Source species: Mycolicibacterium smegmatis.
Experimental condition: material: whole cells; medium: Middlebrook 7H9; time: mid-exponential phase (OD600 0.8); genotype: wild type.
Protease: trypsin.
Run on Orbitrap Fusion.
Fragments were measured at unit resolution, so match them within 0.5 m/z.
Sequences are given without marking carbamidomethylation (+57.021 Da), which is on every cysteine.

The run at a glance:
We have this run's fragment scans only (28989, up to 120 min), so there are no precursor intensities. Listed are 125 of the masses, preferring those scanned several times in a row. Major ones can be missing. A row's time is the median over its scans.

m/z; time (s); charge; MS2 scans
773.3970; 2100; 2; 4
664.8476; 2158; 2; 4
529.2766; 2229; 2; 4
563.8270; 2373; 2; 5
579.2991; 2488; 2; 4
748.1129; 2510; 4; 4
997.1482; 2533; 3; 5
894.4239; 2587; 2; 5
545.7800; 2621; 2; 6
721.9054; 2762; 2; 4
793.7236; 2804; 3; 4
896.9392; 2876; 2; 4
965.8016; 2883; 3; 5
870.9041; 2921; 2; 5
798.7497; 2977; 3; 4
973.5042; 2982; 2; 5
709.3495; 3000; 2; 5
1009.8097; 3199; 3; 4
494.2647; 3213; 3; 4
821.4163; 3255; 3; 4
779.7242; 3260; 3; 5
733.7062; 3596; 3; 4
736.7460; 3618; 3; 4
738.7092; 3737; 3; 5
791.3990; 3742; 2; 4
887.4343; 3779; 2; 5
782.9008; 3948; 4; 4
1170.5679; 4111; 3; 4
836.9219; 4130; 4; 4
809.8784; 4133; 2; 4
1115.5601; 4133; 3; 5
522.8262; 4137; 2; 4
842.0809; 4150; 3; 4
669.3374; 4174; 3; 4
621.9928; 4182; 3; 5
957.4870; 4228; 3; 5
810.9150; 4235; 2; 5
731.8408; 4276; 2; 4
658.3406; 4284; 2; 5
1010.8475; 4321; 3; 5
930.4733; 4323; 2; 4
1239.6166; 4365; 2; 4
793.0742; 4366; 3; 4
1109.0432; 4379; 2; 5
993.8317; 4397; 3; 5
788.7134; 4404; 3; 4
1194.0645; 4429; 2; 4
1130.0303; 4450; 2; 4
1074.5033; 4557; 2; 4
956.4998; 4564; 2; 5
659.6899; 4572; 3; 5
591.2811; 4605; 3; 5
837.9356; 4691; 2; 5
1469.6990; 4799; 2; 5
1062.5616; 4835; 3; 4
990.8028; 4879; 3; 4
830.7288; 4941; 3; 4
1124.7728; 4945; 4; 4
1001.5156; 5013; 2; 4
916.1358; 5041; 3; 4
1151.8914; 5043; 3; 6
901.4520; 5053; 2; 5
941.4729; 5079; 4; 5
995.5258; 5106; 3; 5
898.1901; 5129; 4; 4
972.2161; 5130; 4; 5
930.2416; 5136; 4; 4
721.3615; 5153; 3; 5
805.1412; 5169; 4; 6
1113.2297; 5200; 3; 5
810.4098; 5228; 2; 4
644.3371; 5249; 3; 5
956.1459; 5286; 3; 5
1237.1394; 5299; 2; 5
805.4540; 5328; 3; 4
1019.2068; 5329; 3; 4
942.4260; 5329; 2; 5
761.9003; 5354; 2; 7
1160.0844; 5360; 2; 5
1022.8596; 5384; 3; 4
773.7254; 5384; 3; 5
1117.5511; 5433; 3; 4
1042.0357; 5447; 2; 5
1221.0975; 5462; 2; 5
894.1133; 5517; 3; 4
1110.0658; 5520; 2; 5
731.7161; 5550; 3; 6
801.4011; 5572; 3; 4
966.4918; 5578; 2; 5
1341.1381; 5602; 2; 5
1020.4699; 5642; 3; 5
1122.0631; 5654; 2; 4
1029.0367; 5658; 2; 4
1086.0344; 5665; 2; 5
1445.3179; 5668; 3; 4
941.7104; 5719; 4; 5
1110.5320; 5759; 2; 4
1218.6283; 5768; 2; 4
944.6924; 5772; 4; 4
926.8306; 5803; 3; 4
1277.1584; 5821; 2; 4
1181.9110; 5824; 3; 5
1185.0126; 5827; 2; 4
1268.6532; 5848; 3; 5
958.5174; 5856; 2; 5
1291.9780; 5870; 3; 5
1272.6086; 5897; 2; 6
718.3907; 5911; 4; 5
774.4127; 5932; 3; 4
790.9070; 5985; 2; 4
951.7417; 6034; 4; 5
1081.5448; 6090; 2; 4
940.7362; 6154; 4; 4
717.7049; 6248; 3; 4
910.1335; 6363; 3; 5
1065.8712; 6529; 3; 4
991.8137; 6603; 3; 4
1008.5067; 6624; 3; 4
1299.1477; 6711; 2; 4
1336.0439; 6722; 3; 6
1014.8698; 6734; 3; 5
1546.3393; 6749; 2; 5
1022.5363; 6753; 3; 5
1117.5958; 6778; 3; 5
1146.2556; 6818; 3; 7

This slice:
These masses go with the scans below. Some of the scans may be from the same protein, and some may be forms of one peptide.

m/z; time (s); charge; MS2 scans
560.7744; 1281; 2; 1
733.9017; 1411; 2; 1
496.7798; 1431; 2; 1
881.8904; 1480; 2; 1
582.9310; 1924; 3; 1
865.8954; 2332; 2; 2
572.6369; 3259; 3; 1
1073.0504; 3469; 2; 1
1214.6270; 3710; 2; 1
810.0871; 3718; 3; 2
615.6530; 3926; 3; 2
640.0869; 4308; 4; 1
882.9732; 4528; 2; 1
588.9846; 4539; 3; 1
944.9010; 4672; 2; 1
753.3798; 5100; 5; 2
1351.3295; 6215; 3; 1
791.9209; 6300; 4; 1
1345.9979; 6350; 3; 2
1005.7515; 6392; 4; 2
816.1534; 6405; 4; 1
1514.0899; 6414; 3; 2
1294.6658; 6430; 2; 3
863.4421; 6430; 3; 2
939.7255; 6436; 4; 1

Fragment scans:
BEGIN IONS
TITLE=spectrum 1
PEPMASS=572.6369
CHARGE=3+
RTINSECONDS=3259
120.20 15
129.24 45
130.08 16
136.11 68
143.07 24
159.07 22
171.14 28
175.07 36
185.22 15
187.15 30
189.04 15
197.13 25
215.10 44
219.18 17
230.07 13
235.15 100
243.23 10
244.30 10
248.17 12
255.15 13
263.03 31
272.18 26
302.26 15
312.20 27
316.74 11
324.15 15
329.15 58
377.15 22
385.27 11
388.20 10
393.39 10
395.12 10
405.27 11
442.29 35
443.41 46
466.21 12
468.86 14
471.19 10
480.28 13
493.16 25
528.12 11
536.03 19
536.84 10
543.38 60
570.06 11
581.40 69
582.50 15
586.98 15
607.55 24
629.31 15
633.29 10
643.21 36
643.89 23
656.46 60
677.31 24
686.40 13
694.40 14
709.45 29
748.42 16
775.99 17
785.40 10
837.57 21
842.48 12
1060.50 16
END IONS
Top candidate: VFKTPDGEGELTLPGR
Certainty: fairly high
Protein: Malate synthase G (glcB, I7FMS9)
Ions assigned:
| m/z | ion |
|---|---|
| 175.07 | y1 |
| 329.15 | y3 |
| 442.29 | y4 |
| 543.38 | y5 |
| 272.18 | y5(2+) |
| 656.46 | y6 |
| 785.40 | y7 |
| 393.39 | y7(2+) |
| 842.48 | y8 |
| 466.21 | b9(2+) |
| 1060.50 | b10 |
| 694.40 | b13(2+) |
| 215.10 | y2-NH3 |
| 312.20 | y3-NH3 |
| 219.18 | a2 |
| 120.20 | imm. F |

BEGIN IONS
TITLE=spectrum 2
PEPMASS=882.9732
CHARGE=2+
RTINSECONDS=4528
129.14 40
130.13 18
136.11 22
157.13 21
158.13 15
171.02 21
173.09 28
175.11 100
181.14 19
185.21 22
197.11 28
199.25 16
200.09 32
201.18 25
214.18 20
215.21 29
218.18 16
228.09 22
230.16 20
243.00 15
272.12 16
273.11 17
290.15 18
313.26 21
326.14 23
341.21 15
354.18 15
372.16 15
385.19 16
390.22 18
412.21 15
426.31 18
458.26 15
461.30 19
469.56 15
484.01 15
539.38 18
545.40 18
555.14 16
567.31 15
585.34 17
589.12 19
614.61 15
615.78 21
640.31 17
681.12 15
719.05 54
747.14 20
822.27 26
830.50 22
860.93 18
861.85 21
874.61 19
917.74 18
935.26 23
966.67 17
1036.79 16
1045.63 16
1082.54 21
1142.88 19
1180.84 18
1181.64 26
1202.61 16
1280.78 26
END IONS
Top candidate: AAADRVVFINTGFLDR
Certainty: high
Protein: Malate synthase G (glcB, I7FMS9)
Ions assigned:
| m/z | ion |
|---|---|
| 175.11 | y1 |
| 290.15 | y2 |
| 822.27 | y7 |
| 1082.54 | y9 |
| 1181.64 | y10 |
| 1280.78 | y11 |
| 719.05 | y12(2+) |
| 214.18 | b3 |
| 830.50 | b8 |
| 157.13 | y1-H2O |
| 272.12 | y2-H2O |
| 273.11 | y2-NH3 |
| 385.19 | y3-H2O |
| 567.31 | b6-NH3 |

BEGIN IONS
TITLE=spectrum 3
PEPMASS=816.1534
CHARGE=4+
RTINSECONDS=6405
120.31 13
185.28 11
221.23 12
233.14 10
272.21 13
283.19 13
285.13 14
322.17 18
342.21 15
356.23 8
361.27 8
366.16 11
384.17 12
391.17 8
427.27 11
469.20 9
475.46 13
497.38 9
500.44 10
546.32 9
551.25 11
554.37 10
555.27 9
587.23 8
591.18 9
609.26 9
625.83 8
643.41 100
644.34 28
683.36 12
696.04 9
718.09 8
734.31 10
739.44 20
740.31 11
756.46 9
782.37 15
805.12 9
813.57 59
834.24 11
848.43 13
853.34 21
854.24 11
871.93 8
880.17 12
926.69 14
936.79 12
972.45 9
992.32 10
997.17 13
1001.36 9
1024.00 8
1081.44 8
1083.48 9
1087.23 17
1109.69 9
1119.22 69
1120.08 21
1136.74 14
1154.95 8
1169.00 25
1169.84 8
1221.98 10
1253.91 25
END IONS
Top candidate: M[Oxidation]HGPDEVAFTCELFSRVEDVLGLPANTLK
Certainty: high
Protein: Malate synthase G (glcB, I7FMS9)
Ions assigned:
| m/z | ion |
|---|---|
| 361.27 | y3 |
| 475.46 | y4 |
| 546.32 | y5 |
| 643.41 | y6 |
| 756.46 | y7 |
| 813.57 | y8 |
| 926.69 | y9 |
| 880.17 | y16(2+) |
| 936.79 | y17(2+) |
| 1001.36 | y18(2+) |
| 1081.44 | y19(2+) |
| 285.13 | b2 |
| 342.21 | b3 |
| 554.37 | b5 |
| 683.36 | b6 |
| 782.37 | b7 |
| 853.34 | b8 |
| 427.27 | b8(2+) |
| 696.04 | b12(2+) |
| 997.17 | b17(2+) |
| 1119.22 | b19(2+) |
| 1253.91 | b22(2+) |
| 992.32 | y18-H2O(2+) |
| 1083.48 | b10-H2O |
| 644.34 | y6 M+1 |
| 854.24 | b8 M+1 |

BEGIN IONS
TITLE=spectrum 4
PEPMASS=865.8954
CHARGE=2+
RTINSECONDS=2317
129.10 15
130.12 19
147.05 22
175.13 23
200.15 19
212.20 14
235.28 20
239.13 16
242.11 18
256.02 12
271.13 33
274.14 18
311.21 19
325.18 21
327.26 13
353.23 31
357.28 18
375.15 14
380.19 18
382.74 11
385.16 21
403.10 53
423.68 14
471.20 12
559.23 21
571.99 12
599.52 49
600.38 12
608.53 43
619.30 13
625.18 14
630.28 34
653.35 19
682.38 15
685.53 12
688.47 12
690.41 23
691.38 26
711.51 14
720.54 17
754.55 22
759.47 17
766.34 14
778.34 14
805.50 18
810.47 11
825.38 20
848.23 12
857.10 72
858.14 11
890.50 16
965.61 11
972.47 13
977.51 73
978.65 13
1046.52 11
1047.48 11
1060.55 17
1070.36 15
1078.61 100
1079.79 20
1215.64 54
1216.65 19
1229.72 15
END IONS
Top candidate: TGDEIHTSMEAGPMVR
Certainty: high
Protein: Malate synthase G (glcB, I7FMS9)
Ions assigned:
| m/z | ion |
|---|---|
| 175.13 | y1 |
| 559.23 | y5 |
| 630.28 | y6 |
| 759.47 | y7 |
| 890.50 | y8 |
| 977.51 | y9 |
| 1078.61 | y10 |
| 1215.64 | y11 |
| 608.53 | y11(2+) |
| 403.10 | b4 |
| 653.35 | b6 |
| 754.55 | b7 |
| 972.47 | b9 |
| 1229.72 | b12 |
| 1060.55 | y10-H2O |
| 599.52 | y11-H2O(2+) |
| 256.02 | b3-H2O |
| 385.16 | b4-H2O |
| 375.15 | a4 |
| 274.14 | b3 or y2 |
| 857.10 | precursor-H2O(2+) |
| 978.65 | y9 M+1 |
| 1079.79 | y10 M+1 |
| 1216.65 | y11 M+1 |

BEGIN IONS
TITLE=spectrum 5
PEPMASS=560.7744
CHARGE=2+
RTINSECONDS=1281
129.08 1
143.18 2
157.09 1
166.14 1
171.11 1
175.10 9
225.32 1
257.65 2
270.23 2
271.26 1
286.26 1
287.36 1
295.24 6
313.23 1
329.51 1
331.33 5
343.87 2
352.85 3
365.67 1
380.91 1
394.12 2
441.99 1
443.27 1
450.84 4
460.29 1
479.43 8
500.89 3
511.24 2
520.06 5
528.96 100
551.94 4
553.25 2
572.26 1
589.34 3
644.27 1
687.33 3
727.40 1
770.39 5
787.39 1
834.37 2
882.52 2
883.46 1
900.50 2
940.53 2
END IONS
Top candidate: VGIM[Oxidation]DEERR
Certainty: high
Protein: Malate synthase G (glcB, I7FMS9)
Ions assigned:
| m/z | ion |
|---|---|
| 175.10 | y1 |
| 331.33 | y2 |
| 589.34 | y4 |
| 295.24 | y4(2+) |
| 352.85 | y5(2+) |
| 511.24 | y8(2+) |
| 687.33 | y5-NH3 |
| 551.94 | precursor-H2O(2+) |

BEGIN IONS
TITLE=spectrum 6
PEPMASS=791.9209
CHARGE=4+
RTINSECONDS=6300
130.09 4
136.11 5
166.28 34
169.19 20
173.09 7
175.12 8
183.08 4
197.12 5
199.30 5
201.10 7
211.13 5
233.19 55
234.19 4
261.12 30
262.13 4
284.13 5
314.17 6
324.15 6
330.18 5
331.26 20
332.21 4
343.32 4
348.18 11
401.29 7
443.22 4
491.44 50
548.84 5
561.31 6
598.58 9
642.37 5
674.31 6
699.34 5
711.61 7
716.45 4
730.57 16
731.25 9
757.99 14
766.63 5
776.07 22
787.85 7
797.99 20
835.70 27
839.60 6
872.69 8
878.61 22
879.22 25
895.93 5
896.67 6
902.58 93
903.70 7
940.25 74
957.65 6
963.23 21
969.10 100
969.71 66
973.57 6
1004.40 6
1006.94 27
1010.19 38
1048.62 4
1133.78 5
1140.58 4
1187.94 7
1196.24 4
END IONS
Top candidate: M[Oxidation]LSLAEISDRLEIQQLLVDYSTAIDRR
Certainty: high
Protein: SnoaL-like domain-containing protein (MSMEI_2373, I7G6J1)
Ions assigned:
| m/z | ion |
|---|---|
| 175.12 | y1 |
| 331.26 | y2 |
| 166.28 | y2(2+) |
| 731.25 | y6 |
| 491.44 | y8(2+) |
| 548.84 | y9(2+) |
| 598.58 | y10(2+) |
| 839.60 | y14(2+) |
| 895.93 | y15(2+) |
| 730.57 | y18(3+) |
| 1196.24 | y20(2+) |
| 797.99 | y20(3+) |
| 835.70 | y21(3+) |
| 878.61 | y22(3+) |
| 902.58 | y23(3+) |
| 940.25 | y24(3+) |
| 969.10 | y25(3+) |
| 1006.94 | y26(3+) |
| 261.12 | b2 |
| 348.18 | b3 |
| 872.69 | b15(2+) |
| 314.17 | y2-NH3 |
| 330.18 | b3-H2O |
| 443.22 | b4-H2O |
| 233.19 | a2 |
| 963.23 | y25-H2O(3+) or y25-NH3(3+) |
| 136.11 | imm. Y |

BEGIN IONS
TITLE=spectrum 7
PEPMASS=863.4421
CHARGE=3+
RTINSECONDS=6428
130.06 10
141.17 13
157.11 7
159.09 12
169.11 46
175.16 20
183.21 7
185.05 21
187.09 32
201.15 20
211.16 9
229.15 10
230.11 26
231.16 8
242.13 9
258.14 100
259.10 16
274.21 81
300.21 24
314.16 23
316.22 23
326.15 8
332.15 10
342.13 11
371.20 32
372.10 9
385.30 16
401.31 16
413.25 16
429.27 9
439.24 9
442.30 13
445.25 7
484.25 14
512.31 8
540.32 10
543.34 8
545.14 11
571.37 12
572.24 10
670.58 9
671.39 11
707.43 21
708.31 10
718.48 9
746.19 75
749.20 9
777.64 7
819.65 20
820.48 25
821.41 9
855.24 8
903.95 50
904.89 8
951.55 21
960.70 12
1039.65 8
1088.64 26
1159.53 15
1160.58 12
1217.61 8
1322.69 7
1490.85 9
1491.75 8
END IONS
Top candidate: AWLAEVLPAFPAYAHMLGNFDVR
Certainty: high
Protein: SnoaL-like domain-containing protein (MSMEI_2373, I7G6J1)
Ions assigned:
| m/z | ion |
|---|---|
| 175.16 | y1 |
| 274.21 | y2 |
| 707.43 | y6 |
| 820.48 | y7 |
| 1088.64 | y9 |
| 1159.53 | y10 |
| 1322.69 | y11 |
| 1490.85 | y13 |
| 746.19 | y13(2+) |
| 855.24 | y15(2+) |
| 258.14 | b2 |
| 371.20 | b3 |
| 442.30 | b4 |
| 571.37 | b5 |
| 157.11 | y1-H2O |
| 230.11 | a2 |
| 543.34 | a5 |
| 819.65 | b15(2+) or y14(2+) |
| 951.55 | y8 or b9 |
| 159.09 | imm. W |
| 372.10 | b3 M+1 |
| 708.31 | y6 M+1 |
| 821.41 | y7 M+1 |
| 1160.58 | y10 M+1 |
| 1491.75 | y13 M+1 |

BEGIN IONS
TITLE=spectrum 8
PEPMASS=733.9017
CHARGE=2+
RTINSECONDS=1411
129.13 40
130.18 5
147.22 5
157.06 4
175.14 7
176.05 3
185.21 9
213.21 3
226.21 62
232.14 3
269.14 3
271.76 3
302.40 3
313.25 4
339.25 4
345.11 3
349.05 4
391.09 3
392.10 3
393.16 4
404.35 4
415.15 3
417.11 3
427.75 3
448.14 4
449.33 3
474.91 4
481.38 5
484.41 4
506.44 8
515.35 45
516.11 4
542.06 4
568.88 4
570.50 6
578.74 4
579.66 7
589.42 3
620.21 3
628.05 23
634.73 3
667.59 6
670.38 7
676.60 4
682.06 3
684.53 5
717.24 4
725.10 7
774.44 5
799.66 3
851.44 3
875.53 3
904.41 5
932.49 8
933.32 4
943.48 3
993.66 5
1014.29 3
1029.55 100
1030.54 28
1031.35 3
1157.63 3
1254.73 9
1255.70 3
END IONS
Top candidate: VLPKPGTGPSEQTR
Certainty: high
Protein: Saccharopine dehydrogenase (MSMEG_4632, A0R157)
Ions assigned:
| m/z | ion |
|---|---|
| 175.14 | y1 |
| 404.35 | y3 |
| 620.21 | y5 |
| 774.44 | y7 |
| 875.53 | y8 |
| 932.49 | y9 |
| 1029.55 | y10 |
| 1157.63 | y11 |
| 1254.73 | y12 |
| 628.05 | y12(2+) |
| 684.53 | y13(2+) |
| 213.21 | b2 |
| 157.06 | y1-H2O |
| 506.44 | y10-H2O(2+) |
| 185.21 | a2 |
| 515.35 | y10(2+) or y4-H2O |
| 933.32 | y9 M+1 |
| 1030.54 | y10 M+1 |
| 1255.70 | y12 M+1 |

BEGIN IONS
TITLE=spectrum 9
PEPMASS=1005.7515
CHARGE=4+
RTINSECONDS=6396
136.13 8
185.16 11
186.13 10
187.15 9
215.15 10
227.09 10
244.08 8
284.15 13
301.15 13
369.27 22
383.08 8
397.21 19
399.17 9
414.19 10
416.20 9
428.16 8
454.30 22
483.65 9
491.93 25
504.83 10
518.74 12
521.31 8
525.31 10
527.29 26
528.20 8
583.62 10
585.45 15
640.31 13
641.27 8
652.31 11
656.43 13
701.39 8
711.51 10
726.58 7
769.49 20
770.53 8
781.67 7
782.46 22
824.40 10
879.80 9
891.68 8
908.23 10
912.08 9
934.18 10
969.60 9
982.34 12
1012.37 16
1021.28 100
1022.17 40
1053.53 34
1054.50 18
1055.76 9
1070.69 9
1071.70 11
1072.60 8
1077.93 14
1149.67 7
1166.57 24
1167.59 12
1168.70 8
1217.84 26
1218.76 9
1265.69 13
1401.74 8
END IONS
Top candidate: NVGHLMTNDAIVDADGNEIPEGIQDALFTSLIAMHGLK
Certainty: high
Protein: Malate synthase G (glcB, I7FMS9)
Ions assigned:
| m/z | ion |
|---|---|
| 454.30 | y4 |
| 585.45 | y5 |
| 656.43 | y6 |
| 769.49 | y7 |
| 969.60 | y9 |
| 1070.69 | y10 |
| 1217.84 | y11 |
| 1401.74 | y13 |
| 701.39 | y13(2+) |
| 879.80 | y16(2+) |
| 908.23 | y17(2+) |
| 1021.28 | y19(2+) |
| 1077.93 | y20(2+) |
| 136.13 | b3(2+) |
| 521.31 | b5 |
| 652.31 | b6 |
| 491.93 | b9(2+) |
| 1053.53 | b10 |
| 527.29 | b10(2+) |
| 1166.57 | b11 |
| 1265.69 | b12 |
| 726.58 | b14(2+) |
| 934.18 | b18(2+) |
| 1149.67 | b11-NH3 |
| 770.53 | y7 M+1 |
| 1054.50 | b10 M+1 |
| 1167.59 | b11 M+1 |
| 1218.76 | y11 M+1 |

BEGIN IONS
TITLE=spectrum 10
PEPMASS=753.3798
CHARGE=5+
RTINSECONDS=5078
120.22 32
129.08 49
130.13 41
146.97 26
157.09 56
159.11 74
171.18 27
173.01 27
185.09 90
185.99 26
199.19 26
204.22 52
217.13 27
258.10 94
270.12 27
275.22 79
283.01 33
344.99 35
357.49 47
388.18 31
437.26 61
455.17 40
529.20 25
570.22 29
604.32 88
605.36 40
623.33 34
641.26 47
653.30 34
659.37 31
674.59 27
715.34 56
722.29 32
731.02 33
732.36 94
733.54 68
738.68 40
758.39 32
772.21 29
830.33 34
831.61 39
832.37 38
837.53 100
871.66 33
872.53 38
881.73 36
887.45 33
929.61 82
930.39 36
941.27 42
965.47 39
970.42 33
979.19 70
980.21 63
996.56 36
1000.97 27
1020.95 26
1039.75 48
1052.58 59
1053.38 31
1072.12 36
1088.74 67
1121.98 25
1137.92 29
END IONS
Top candidate: AGATTAWVPSPTAATLHAMHYHQVDVFAVQSELAGK
Certainty: fairly high
Protein: Malate synthase G (glcB, I7FMS9)
Ions assigned:
| m/z | ion |
|---|---|
| 146.97 | y1 |
| 204.22 | y2 |
| 275.22 | y3 |
| 388.18 | y4 |
| 604.32 | y6 |
| 732.36 | y7 |
| 831.61 | y8 |
| 129.08 | b2 |
| 659.37 | b7 |
| 758.39 | b8 |
| 1020.95 | y18-H2O(2+) |
| 120.22 | imm. F |
| 159.11 | imm. W |
| 605.36 | y6 M+1 |

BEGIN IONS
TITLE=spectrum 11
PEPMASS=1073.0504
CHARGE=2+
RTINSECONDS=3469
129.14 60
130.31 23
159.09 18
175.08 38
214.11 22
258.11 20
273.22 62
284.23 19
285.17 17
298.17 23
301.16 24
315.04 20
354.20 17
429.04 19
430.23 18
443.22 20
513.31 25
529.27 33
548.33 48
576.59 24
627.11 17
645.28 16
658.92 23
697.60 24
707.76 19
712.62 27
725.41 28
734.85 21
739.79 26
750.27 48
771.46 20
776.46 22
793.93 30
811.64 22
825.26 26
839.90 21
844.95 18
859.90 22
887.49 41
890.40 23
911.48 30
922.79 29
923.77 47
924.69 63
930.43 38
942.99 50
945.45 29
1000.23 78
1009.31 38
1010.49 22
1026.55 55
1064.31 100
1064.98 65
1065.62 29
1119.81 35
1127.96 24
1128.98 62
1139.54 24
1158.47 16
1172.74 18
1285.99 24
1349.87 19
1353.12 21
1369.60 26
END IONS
Top candidate: NWLGLNRGDLTEEVTKGDK
Certainty: fairly high
Protein: Malate synthase G (glcB, I7FMS9)
Ions assigned:
| m/z | ion |
|---|---|
| 548.33 | y5 |
| 776.46 | y7 |
| 1119.81 | y10 |
| 301.16 | b2 |
| 911.48 | b8 |
| 1026.55 | b9 |
| 1139.54 | b10 |
| 1369.60 | b12 |
| 1000.23 | b18(2+) |
| 129.14 | y1-H2O |
| 284.23 | b2-NH3 |
| 273.22 | a2 |
| 443.22 | a4 |
| 1064.31 | precursor-H2O(2+) |
| 1064.98 | precursor-NH3(2+) |
| 159.09 | imm. W |

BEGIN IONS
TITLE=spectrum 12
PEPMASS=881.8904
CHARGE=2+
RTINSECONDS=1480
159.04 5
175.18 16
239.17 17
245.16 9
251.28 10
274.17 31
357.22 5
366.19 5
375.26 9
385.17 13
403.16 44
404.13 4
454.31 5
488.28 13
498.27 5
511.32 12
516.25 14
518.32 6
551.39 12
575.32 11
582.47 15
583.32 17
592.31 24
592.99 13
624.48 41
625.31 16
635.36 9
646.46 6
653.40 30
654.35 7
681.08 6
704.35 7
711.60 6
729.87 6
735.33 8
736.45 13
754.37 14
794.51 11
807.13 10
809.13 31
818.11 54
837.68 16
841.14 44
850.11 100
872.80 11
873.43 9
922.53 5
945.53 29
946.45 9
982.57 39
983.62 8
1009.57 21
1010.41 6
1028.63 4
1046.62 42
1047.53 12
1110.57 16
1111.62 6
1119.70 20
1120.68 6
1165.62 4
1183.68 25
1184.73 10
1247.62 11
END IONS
Compared with scan 4, the neutral mass is about 31.99 Da heavier. Shared peaks include scan 4's b4, b6, b7 and y1. Shifted by that mass, divided by the ion's charge: that scan's y8 to 922.53, y9 to 1009.57, y10 to 1110.57, y11 to 1247.62, y11(2+) to 624.48.
Top candidate: TGDEIHTSM[Oxidation]EAGPM[Oxidation]VR
Certainty: high
Protein: Malate synthase G (glcB, I7FMS9)
Ions assigned:
| m/z | ion |
|---|---|
| 175.18 | y1 |
| 518.32 | y4 |
| 575.32 | y5 |
| 646.46 | y6 |
| 922.53 | y8 |
| 1009.57 | y9 |
| 1110.57 | y10 |
| 1247.62 | y11 |
| 624.48 | y11(2+) |
| 681.08 | y12(2+) |
| 159.04 | b2 |
| 403.16 | b4 |
| 516.25 | b5 |
| 653.40 | b6 |
| 754.37 | b7 |
| 385.17 | b4-H2O |
| 498.27 | b5-H2O |
| 635.36 | b6-H2O |
| 375.26 | a4 |
| 488.28 | a5 |
| 274.17 | b3 or y2 |
| 736.45 | b7-H2O or y13-H2O(2+) |
| 872.80 | precursor-H2O(2+) |
| 404.13 | b4 M+1 |
| 654.35 | b6 M+1 |
| 1010.41 | y9 M+1 |
| 1111.62 | y10 M+1 |

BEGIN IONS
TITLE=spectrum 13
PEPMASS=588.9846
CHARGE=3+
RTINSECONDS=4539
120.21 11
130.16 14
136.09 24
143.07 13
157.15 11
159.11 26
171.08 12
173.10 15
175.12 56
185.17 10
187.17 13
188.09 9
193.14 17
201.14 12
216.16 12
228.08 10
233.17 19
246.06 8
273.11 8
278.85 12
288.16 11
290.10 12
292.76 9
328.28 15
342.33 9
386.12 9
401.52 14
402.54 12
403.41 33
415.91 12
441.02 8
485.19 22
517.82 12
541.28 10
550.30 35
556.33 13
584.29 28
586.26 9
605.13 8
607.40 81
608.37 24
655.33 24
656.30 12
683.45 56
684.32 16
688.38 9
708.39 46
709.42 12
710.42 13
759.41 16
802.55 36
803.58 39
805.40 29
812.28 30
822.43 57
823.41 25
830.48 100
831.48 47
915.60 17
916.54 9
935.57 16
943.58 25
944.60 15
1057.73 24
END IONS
Same neutral mass as scan 2, in a different charge state and at about the same time. Recurring here: scan 2's b8, y1, y2 and y7.
Top candidate: AAADRVVFINTGFLDR
Certainty: high
Protein: Malate synthase G (glcB, I7FMS9)
Ions assigned:
| m/z | ion |
|---|---|
| 175.12 | y1 |
| 290.10 | y2 |
| 403.41 | y3 |
| 550.30 | y4 |
| 607.40 | y5 |
| 708.39 | y6 |
| 822.43 | y7 |
| 935.57 | y8 |
| 812.28 | y14(2+) |
| 143.07 | b2 |
| 485.19 | b5 |
| 584.29 | b6 |
| 292.76 | b6(2+) |
| 683.45 | b7 |
| 342.33 | b7(2+) |
| 830.48 | b8 |
| 415.91 | b8(2+) |
| 943.58 | b9 |
| 1057.73 | b10 |
| 157.15 | y1-H2O |
| 273.11 | y2-NH3 |
| 805.40 | y7-NH3 |
| 556.33 | a6 |
| 120.21 | imm. F |
| 684.32 | b7 M+1 |
| 709.42 | y6 M+1 |
| 823.41 | y7 M+1 |
| 831.48 | b8 M+1 |
| 944.60 | b9 M+1 |

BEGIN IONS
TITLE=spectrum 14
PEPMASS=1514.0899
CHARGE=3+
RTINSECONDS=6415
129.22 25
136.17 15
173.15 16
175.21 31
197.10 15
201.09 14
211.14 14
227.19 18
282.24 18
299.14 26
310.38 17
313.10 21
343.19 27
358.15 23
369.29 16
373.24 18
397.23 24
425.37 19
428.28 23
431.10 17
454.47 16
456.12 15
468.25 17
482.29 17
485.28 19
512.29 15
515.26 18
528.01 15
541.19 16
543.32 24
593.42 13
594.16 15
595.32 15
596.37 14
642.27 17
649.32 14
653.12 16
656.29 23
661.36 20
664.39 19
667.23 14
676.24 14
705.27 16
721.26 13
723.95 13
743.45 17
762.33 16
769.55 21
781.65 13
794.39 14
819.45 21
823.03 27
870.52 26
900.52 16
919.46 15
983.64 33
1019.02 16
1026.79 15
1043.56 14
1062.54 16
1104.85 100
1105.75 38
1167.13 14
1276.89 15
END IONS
Top candidate: GKLEDLLTIPLADSSLTWSPEEIHEEVDNNCQSILGYVVR
Certainty: fairly high
Protein: Malate synthase G (glcB, I7FMS9)
Ions assigned:
| m/z | ion |
|---|---|
| 175.21 | y1 |
| 373.24 | y3 |
| 593.42 | y5 |
| 819.45 | y7 |
| 299.14 | b3 |
| 428.28 | b4 |
| 543.32 | b5 |
| 656.29 | b6 |
| 870.52 | b8 |
| 983.64 | b9 |
| 541.19 | b10(2+) |
| 282.24 | b3-NH3 |
| 769.55 | b7 or y13(2+) |
| 136.17 | imm. Y |

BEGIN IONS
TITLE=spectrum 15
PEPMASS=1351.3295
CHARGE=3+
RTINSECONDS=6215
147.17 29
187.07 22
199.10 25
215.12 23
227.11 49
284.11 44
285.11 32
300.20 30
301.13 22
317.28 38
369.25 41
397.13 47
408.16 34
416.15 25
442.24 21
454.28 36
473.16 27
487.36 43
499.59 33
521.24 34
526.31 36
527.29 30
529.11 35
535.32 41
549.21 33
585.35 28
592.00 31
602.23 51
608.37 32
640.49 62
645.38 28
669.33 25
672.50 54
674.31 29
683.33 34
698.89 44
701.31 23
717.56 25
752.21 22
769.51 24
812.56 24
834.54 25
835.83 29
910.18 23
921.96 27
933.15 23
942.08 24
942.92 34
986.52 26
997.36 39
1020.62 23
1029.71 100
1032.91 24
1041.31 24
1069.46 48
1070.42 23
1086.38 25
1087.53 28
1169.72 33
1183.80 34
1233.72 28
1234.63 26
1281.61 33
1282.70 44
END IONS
Top candidate: NVGHLM[Oxidation]TNDAIVDADGNEIPEGIQDALFTSLIAM[Oxidation]HGLK
Certainty: fairly high
Protein: Malate synthase G (glcB, I7FMS9)
Ions assigned:
| m/z | ion |
|---|---|
| 147.17 | y1 |
| 317.28 | y3 |
| 454.28 | y4 |
| 672.50 | y6 |
| 1233.72 | y11 |
| 408.16 | b4 |
| 521.24 | b5 |
| 442.24 | b8(2+) |
| 1069.46 | b10 |
| 535.32 | b10(2+) |
| 592.00 | b11(2+) |
| 1281.61 | b12 |
| 698.89 | b13(2+) |
| 942.08 | b18(2+) |
| 1070.42 | b10 M+1 |
| 1234.63 | y11 M+1 |

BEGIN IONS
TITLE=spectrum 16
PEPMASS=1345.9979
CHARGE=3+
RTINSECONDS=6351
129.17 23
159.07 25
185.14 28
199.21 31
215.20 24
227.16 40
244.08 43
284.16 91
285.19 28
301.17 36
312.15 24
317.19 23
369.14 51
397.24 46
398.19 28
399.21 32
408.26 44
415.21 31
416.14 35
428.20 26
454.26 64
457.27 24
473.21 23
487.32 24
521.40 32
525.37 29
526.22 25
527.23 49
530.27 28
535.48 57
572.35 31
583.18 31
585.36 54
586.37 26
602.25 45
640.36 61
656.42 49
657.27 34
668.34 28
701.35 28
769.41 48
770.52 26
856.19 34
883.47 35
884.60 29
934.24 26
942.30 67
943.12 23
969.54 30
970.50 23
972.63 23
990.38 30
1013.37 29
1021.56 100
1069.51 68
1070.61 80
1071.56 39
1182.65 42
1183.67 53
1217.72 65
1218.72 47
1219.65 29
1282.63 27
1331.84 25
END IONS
Against scan 15, the neutral mass is about 15.99 Da lighter. The peaks in common include that scan's b4, b5, b10, b10(2+), y3 and y4. Shifted by that mass: scan 15's y6 to 656.42, y11 to 1217.72.
Top candidate: NVGHLM[Oxidation]TNDAIVDADGNEIPEGIQDALFTSLIAMHGLK
Certainty: fairly high
Protein: Malate synthase G (glcB, I7FMS9)
Ions assigned:
| m/z | ion |
|---|---|
| 317.19 | y3 |
| 159.07 | y3(2+) |
| 454.26 | y4 |
| 585.36 | y5 |
| 656.42 | y6 |
| 969.54 | y9 |
| 1070.61 | y10 |
| 1217.72 | y11 |
| 701.35 | y13(2+) |
| 972.63 | y18(2+) |
| 408.26 | b4 |
| 521.40 | b5 |
| 668.34 | b6 |
| 883.47 | b8 |
| 1069.51 | b10 |
| 535.48 | b10(2+) |
| 1182.65 | b11 |
| 129.17 | y1-H2O |
| 769.41 | b7 or y7 |
| 586.37 | y5 M+1 |
| 1071.56 | y10 M+1 |
| 1218.72 | y11 M+1 |

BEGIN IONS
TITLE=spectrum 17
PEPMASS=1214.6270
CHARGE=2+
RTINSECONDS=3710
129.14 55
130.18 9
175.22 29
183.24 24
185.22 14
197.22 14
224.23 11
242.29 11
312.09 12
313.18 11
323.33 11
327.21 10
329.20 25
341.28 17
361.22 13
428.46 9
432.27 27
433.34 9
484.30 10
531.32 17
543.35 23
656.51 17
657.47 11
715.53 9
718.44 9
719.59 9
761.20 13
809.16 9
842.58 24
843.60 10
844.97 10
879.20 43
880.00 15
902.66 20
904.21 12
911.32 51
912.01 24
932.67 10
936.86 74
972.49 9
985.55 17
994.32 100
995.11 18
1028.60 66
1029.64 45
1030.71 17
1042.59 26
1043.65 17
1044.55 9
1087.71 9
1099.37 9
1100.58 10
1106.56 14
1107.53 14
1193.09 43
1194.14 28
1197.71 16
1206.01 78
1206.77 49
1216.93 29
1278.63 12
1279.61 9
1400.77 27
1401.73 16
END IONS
Against scan 1, the neutral mass is about 712.35 Da heavier. Shared peaks include scan 1's y1, y3, y5, y6 and y8.
Top candidate: VLNDDRVFKTPDGEGELTLPGR
Certainty: high
Protein: Malate synthase G (glcB, I7FMS9)
Ions assigned:
| m/z | ion |
|---|---|
| 175.22 | y1 |
| 329.20 | y3 |
| 543.35 | y5 |
| 656.51 | y6 |
| 842.58 | y8 |
| 1028.60 | y10 |
| 809.16 | y15(2+) |
| 936.86 | y17(2+) |
| 327.21 | b3 |
| 1087.71 | b9 |
| 1400.77 | b12 |
| 185.22 | a2 |
| 994.32 | y18(2+) or b18(2+) |
| 1206.01 | precursor-H2O(2+) |
| 843.60 | y8 M+1 |
| 1029.64 | y10 M+1 |
| 1401.73 | b12 M+1 |

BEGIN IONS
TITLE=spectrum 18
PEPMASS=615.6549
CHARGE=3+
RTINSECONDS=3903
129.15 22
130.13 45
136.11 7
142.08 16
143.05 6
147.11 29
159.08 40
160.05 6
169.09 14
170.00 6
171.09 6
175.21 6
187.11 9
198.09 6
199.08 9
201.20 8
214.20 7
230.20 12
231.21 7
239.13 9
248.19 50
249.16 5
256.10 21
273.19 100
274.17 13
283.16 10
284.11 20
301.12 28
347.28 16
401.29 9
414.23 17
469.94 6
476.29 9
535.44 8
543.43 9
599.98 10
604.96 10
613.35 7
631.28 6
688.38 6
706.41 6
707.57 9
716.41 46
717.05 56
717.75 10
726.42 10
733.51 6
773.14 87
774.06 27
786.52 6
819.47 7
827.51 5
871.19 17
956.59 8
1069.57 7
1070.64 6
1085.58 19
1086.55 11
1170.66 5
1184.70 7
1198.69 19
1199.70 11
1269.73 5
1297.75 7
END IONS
Relative to scan 11, this peptide measures about 300.14 Da lighter. Recurring here: scan 11's b2. Shifted by that mass: that scan's y5 to 248.19 (y2 here), y7 to 476.29 (y4 here), y10 to 819.47 (y7 here).
Top candidate: NWLGLNRGDLTEEVTK
Certainty: high
Protein: Malate synthase G (glcB, I7FMS9)
Ions assigned:
| m/z | ion |
|---|---|
| 147.11 | y1 |
| 248.19 | y2 |
| 347.28 | y3 |
| 476.29 | y4 |
| 239.13 | y4(2+) |
| 706.41 | y6 |
| 819.47 | y7 |
| 631.28 | y11(2+) |
| 716.41 | y13(2+) |
| 773.14 | y14(2+) |
| 301.12 | b2 |
| 414.23 | b3 |
| 129.15 | y1-H2O |
| 130.13 | y1-NH3 |
| 230.20 | y2-H2O |
| 707.57 | y13-H2O(2+) |
| 283.16 | b2-H2O |
| 284.11 | b2-NH3 |
| 273.19 | a2 |
| 159.08 | imm. W |

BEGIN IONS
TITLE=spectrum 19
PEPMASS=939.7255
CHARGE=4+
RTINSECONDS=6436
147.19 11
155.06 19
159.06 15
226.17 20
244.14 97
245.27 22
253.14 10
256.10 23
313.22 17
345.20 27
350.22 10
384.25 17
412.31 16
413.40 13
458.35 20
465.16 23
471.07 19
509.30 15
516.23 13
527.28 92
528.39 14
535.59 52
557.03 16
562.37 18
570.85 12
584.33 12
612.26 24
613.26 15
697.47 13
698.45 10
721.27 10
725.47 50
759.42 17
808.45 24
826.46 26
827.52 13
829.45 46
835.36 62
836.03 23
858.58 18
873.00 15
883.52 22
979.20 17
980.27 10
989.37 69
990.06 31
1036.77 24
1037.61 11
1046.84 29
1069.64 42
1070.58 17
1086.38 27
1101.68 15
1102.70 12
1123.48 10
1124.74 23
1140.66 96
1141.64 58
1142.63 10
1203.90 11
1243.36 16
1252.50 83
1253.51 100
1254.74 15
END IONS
Top candidate: VLHDFITNEALPGTGVDPDSFWSGVDKVVSDLTPK
Certainty: high
Protein: Malate synthase G (glcB, I7FMS9)
Ions assigned:
| m/z | ion |
|---|---|
| 147.19 | y1 |
| 244.14 | y2 |
| 345.20 | y3 |
| 458.35 | y4 |
| 759.42 | y7 |
| 858.58 | y8 |
| 1101.68 | y10 |
| 989.37 | y18(2+) |
| 1046.84 | y19(2+) |
| 1124.74 | y21(2+) |
| 1252.50 | y24(2+) |
| 835.36 | y24(3+) |
| 873.00 | y25(3+) |
| 350.22 | b3 |
| 465.16 | b4 |
| 612.26 | b5 |
| 725.47 | b6 |
| 826.46 | b7 |
| 471.07 | b8(2+) |
| 1069.64 | b9 |
| 535.59 | b9(2+) |
| 1140.66 | b10 |
| 570.85 | b10(2+) |
| 1253.51 | b11 |
| 226.17 | y2-H2O |
| 808.45 | b7-H2O |
| 1123.48 | b10-NH3 |
| 584.33 | a5 |
| 159.06 | imm. W |
| 827.52 | b7 M+1 |
| 1070.58 | b9 M+1 |
| 1102.70 | y10 M+1 |
| 1141.64 | b10 M+1 |

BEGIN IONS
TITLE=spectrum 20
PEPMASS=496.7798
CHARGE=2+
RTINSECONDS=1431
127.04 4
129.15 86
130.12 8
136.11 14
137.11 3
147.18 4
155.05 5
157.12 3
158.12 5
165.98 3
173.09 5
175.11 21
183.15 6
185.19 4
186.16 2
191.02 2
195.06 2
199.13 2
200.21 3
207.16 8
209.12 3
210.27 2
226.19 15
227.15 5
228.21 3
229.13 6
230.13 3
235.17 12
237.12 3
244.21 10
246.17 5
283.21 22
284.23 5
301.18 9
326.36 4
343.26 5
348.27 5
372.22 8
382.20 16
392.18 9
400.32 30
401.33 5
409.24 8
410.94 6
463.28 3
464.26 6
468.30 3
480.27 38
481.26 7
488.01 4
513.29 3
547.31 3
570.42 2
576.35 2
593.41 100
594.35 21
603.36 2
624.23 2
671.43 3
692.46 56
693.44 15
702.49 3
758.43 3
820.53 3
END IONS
Top candidate: GDKVIAYAR
Certainty: high
Protein: Malate synthase G (glcB, I7FMS9)
Ions assigned:
| m/z | ion |
|---|---|
| 175.11 | y1 |
| 246.17 | y2 |
| 409.24 | y3 |
| 480.27 | y4 |
| 593.41 | y5 |
| 692.46 | y6 |
| 820.53 | y7 |
| 468.30 | y8(2+) |
| 173.09 | b2 |
| 301.18 | b3 |
| 400.32 | b4 |
| 513.29 | b5 |
| 157.12 | y1-H2O |
| 158.12 | y1-NH3 |
| 229.13 | y2-NH3 |
| 392.18 | y3-NH3 |
| 463.28 | y4-NH3 |
| 576.35 | y5-NH3 |
| 155.05 | b2-H2O |
| 283.21 | b3-H2O |
| 382.20 | b4-H2O |
| 372.22 | a4 |
| 136.11 | imm. Y |
| 401.33 | b4 M+1 |
| 481.26 | y4 M+1 |
| 594.35 | y5 M+1 |
| 693.44 | y6 M+1 |

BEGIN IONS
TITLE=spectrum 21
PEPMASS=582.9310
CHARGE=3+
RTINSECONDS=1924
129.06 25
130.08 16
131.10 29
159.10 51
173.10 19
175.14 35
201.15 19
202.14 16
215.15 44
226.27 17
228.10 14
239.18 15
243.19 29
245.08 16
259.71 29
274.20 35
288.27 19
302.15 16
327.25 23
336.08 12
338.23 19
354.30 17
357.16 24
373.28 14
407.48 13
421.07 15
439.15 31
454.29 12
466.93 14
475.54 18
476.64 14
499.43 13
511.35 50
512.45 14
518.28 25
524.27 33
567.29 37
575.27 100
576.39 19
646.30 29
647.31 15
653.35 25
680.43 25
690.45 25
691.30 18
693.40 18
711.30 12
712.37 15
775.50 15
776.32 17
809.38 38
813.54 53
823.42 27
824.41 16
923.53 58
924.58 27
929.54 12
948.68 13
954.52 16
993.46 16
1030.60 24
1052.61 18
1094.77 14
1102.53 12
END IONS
Against scan 12, this peptide measures about 16.00 Da lighter. The peaks in common include scan 12's b2, b6, y1, y4, y5 and y6. Shifted by that mass: that scan's y9 to 993.46.
Top candidate: TGDEIHTSMEAGPM[Oxidation]VR
Certainty: high
Protein: Malate synthase G (glcB, I7FMS9)
Ions assigned:
| m/z | ion |
|---|---|
| 175.14 | y1 |
| 274.20 | y2 |
| 518.28 | y4 |
| 259.71 | y4(2+) |
| 575.27 | y5 |
| 288.27 | y5(2+) |
| 646.30 | y6 |
| 775.50 | y7 |
| 993.46 | y9 |
| 159.10 | b2 |
| 653.35 | b6 |
| 327.25 | b6(2+) |
| 131.10 | a2 |
| 823.42 | y15(2+) or b8-H2O |
| 576.39 | y5 M+1 |
| 647.31 | y6 M+1 |

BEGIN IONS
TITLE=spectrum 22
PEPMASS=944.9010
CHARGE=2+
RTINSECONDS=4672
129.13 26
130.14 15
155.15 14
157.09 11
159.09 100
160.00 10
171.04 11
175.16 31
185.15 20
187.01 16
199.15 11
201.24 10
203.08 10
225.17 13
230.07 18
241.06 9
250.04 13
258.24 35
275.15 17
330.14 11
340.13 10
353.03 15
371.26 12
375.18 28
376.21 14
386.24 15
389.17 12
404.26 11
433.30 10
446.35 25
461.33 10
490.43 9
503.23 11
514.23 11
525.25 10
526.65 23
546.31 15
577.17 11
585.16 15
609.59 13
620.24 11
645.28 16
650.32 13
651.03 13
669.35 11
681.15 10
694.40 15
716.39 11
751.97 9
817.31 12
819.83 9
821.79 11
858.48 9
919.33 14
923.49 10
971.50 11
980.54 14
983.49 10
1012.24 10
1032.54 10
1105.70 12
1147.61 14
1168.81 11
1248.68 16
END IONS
Top candidate: GMWAMTDLM[Oxidation]ADM[Oxidation]VEQK
Certainty: high
Protein: Malate synthase G (glcB, I7FMS9)
Ions assigned:
| m/z | ion |
|---|---|
| 275.15 | y2 |
| 404.26 | y3 |
| 503.23 | y4 |
| 650.32 | y5 |
| 983.49 | y8 |
| 375.18 | b3 |
| 446.35 | b4 |
| 577.17 | b5 |
| 129.13 | y1-H2O |
| 258.24 | y2-NH3 |
| 386.24 | y3-H2O |
| 171.04 | b2-H2O |
| 159.09 | imm. W |

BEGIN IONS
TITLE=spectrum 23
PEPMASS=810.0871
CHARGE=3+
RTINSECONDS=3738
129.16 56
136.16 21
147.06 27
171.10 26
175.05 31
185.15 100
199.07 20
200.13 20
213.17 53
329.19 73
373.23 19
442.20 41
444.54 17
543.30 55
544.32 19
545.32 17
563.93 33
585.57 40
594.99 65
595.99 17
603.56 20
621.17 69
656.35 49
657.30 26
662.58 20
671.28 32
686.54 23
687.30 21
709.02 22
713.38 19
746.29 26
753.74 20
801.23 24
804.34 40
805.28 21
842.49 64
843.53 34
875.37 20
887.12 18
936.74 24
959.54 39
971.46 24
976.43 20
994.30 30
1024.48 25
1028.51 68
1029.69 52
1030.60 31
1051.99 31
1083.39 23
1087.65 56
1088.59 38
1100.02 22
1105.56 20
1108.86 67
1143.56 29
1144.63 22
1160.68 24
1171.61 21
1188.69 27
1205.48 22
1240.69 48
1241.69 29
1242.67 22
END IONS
The same neutral mass as scan 17, at another charge and at about the same time. The peaks in common include scan 17's b9, y1, y3, y5, y6, y8, y10 and y17(2+).
Top candidate: VLNDDRVFKTPDGEGELTLPGR
Certainty: high
Protein: Malate synthase G (glcB, I7FMS9)
Ions assigned:
| m/z | ion |
|---|---|
| 175.05 | y1 |
| 329.19 | y3 |
| 543.30 | y5 |
| 656.35 | y6 |
| 842.49 | y8 |
| 971.46 | y9 |
| 1028.51 | y10 |
| 1143.56 | y11 |
| 1240.69 | y12 |
| 621.17 | y12(2+) |
| 671.28 | y13(2+) |
| 936.74 | y17(2+) |
| 1051.99 | y19(2+) |
| 1108.86 | y20(2+) |
| 213.17 | b2 |
| 713.38 | b6 |
| 959.54 | b8 |
| 1087.65 | b9 |
| 1188.69 | b10 |
| 594.99 | b10(2+) |
| 887.12 | b16(2+) |
| 1171.61 | b10-NH3 |
| 185.15 | a2 |
| 442.20 | b4 or y4 |
| 994.30 | y18(2+) or b18(2+) |
| 804.34 | precursor-H2O(3+) |
| 657.30 | y6 M+1 |
| 843.53 | y8 M+1 |
| 1029.69 | y10 M+1 |
| 1088.59 | b9 M+1 |
| 1144.63 | y11 M+1 |
| 1241.69 | y12 M+1 |

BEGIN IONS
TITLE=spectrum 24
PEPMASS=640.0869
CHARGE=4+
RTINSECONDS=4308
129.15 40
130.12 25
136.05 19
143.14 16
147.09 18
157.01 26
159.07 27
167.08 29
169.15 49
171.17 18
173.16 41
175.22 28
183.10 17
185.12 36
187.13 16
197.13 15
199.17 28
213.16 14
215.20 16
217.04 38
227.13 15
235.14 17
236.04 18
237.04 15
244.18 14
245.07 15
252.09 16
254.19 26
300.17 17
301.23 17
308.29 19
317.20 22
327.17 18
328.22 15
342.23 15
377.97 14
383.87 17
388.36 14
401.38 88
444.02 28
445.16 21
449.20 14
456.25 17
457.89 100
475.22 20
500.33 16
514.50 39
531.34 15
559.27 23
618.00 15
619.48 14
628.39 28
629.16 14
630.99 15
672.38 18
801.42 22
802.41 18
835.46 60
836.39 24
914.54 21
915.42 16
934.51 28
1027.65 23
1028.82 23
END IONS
Top candidate: NHGLHIEILIDPSSPVGSTDSAGIK
Certainty: high
Protein: Malate synthase G (glcB, I7FMS9)
Ions assigned:
| m/z | ion |
|---|---|
| 147.09 | y1 |
| 317.20 | y3 |
| 388.36 | y4 |
| 475.22 | y5 |
| 835.46 | y9 |
| 934.51 | y10 |
| 252.09 | b2 |
| 559.27 | b5 |
| 672.38 | b6 |
| 801.42 | b7 |
| 401.38 | b7(2+) |
| 914.54 | b8 |
| 457.89 | b8(2+) |
| 1027.65 | b9 |
| 514.50 | b9(2+) |
| 628.39 | b11(2+) |
| 129.15 | y1-H2O |
| 300.17 | y3-NH3 |
| 235.14 | b2-NH3 |
| 531.34 | a5 |
| 836.39 | y9 M+1 |
| 915.42 | b8 M+1 |

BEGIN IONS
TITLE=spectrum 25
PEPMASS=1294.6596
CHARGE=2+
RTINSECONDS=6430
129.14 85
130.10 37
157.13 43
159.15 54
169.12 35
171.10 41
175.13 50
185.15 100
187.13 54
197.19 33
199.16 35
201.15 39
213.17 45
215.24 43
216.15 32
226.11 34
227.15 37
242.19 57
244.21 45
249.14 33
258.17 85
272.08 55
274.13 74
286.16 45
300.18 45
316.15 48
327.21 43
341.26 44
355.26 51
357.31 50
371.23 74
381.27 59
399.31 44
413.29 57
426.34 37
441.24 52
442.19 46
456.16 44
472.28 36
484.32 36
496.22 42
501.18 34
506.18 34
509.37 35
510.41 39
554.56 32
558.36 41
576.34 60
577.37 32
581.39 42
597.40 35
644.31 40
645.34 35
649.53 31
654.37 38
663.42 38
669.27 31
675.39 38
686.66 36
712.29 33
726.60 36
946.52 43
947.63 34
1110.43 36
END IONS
The same neutral mass as scan 7, at another charge and at about the same time. The peaks in common include scan 7's b2, b3, y1 and y2.
Top candidate: AWLAEVLPAFPAYAHMLGNFDVR
Certainty: low
Protein: SnoaL-like domain-containing protein (MSMEI_2373, I7G6J1), if the peptide is right
Ions assigned:
| m/z | ion |
|---|---|
| 175.13 | y1 |
| 274.13 | y2 |
| 258.17 | b2 |
| 371.23 | b3 |
| 157.13 | y1-H2O |
| 159.15 | imm. W |

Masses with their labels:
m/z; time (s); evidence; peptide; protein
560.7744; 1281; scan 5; VGIM[Oxidation]DEERR; glcB
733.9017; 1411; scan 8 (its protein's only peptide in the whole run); VLPKPGTGPSEQTR; Saccharopine dehydrogenase (A0R157) (rests on one peptide)
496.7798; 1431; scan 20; GDKVIAYAR; glcB
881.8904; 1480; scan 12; TGDEIHTSM[Oxidation]EAGPM[Oxidation]VR; glcB
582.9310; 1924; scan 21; TGDEIHTSMEAGPM[Oxidation]VR; glcB
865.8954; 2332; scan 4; TGDEIHTSMEAGPMVR; glcB
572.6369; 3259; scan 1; VFKTPDGEGELTLPGR; glcB
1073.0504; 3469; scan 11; NWLGLNRGDLTEEVTKGDK; glcB
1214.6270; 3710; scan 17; VLNDDRVFKTPDGEGELTLPGR; glcB
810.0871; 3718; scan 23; VLNDDRVFKTPDGEGELTLPGR; glcB
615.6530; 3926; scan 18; NWLGLNRGDLTEEVTK; glcB
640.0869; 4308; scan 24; NHGLHIEILIDPSSPVGSTDSAGIK; glcB
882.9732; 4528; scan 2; AAADRVVFINTGFLDR; glcB
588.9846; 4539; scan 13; AAADRVVFINTGFLDR; glcB
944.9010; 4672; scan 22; GMWAMTDLM[Oxidation]ADM[Oxidation]VEQK; glcB
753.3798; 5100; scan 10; AGATTAWVPSPTAATLHAMHYHQVDVFAVQSELAGK; glcB
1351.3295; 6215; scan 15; NVGHLM[Oxidation]TNDAIVDADGNEIPEGIQDALFTSLIAM[Oxidation]HGLK; glcB
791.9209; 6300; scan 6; M[Oxidation]LSLAEISDRLEIQQLLVDYSTAIDRR; SnoaL-like domain-containing protein (I7G6J1)
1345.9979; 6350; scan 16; NVGHLM[Oxidation]TNDAIVDADGNEIPEGIQDALFTSLIAMHGLK; glcB
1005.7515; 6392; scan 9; NVGHLMTNDAIVDADGNEIPEGIQDALFTSLIAMHGLK; glcB
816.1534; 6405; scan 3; M[Oxidation]HGPDEVAFTCELFSRVEDVLGLPANTLK; glcB
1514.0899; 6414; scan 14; GKLEDLLTIPLADSSLTWSPEEIHEEVDNNCQSILGYVVR; glcB
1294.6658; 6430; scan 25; AWLAEVLPAFPAYAHMLGNFDVR (uncertain); SnoaL-like domain-containing protein (I7G6J1), if the peptide is right
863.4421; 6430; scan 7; AWLAEVLPAFPAYAHMLGNFDVR; SnoaL-like domain-containing protein (I7G6J1)
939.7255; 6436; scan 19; VLHDFITNEALPGTGVDPDSFWSGVDKVVSDLTPK; glcB

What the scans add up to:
- Scans 1, 2, 3, 4, 5, 9, 10, 11, 12, 13, 14, 15, 16, 17, 18, 19, 20, 21, 22, 23 and 24: 15 peptides of Malate synthase G (glcB, I7FMS9). These scans cover residues 15-49, 165-173, 236-260, 292-310, 315-336, 343-380, 403-440, 451-482, 517-532, 538-573 and 576-615 of its 732 residues.
- Scans 6 and 7: 2 peptides of SnoaL-like domain-containing protein (MSMEI_2373, I7G6J1). These scans cover residues 6-32 and 64-86 of its 149 residues. Scan 25 may belong here too.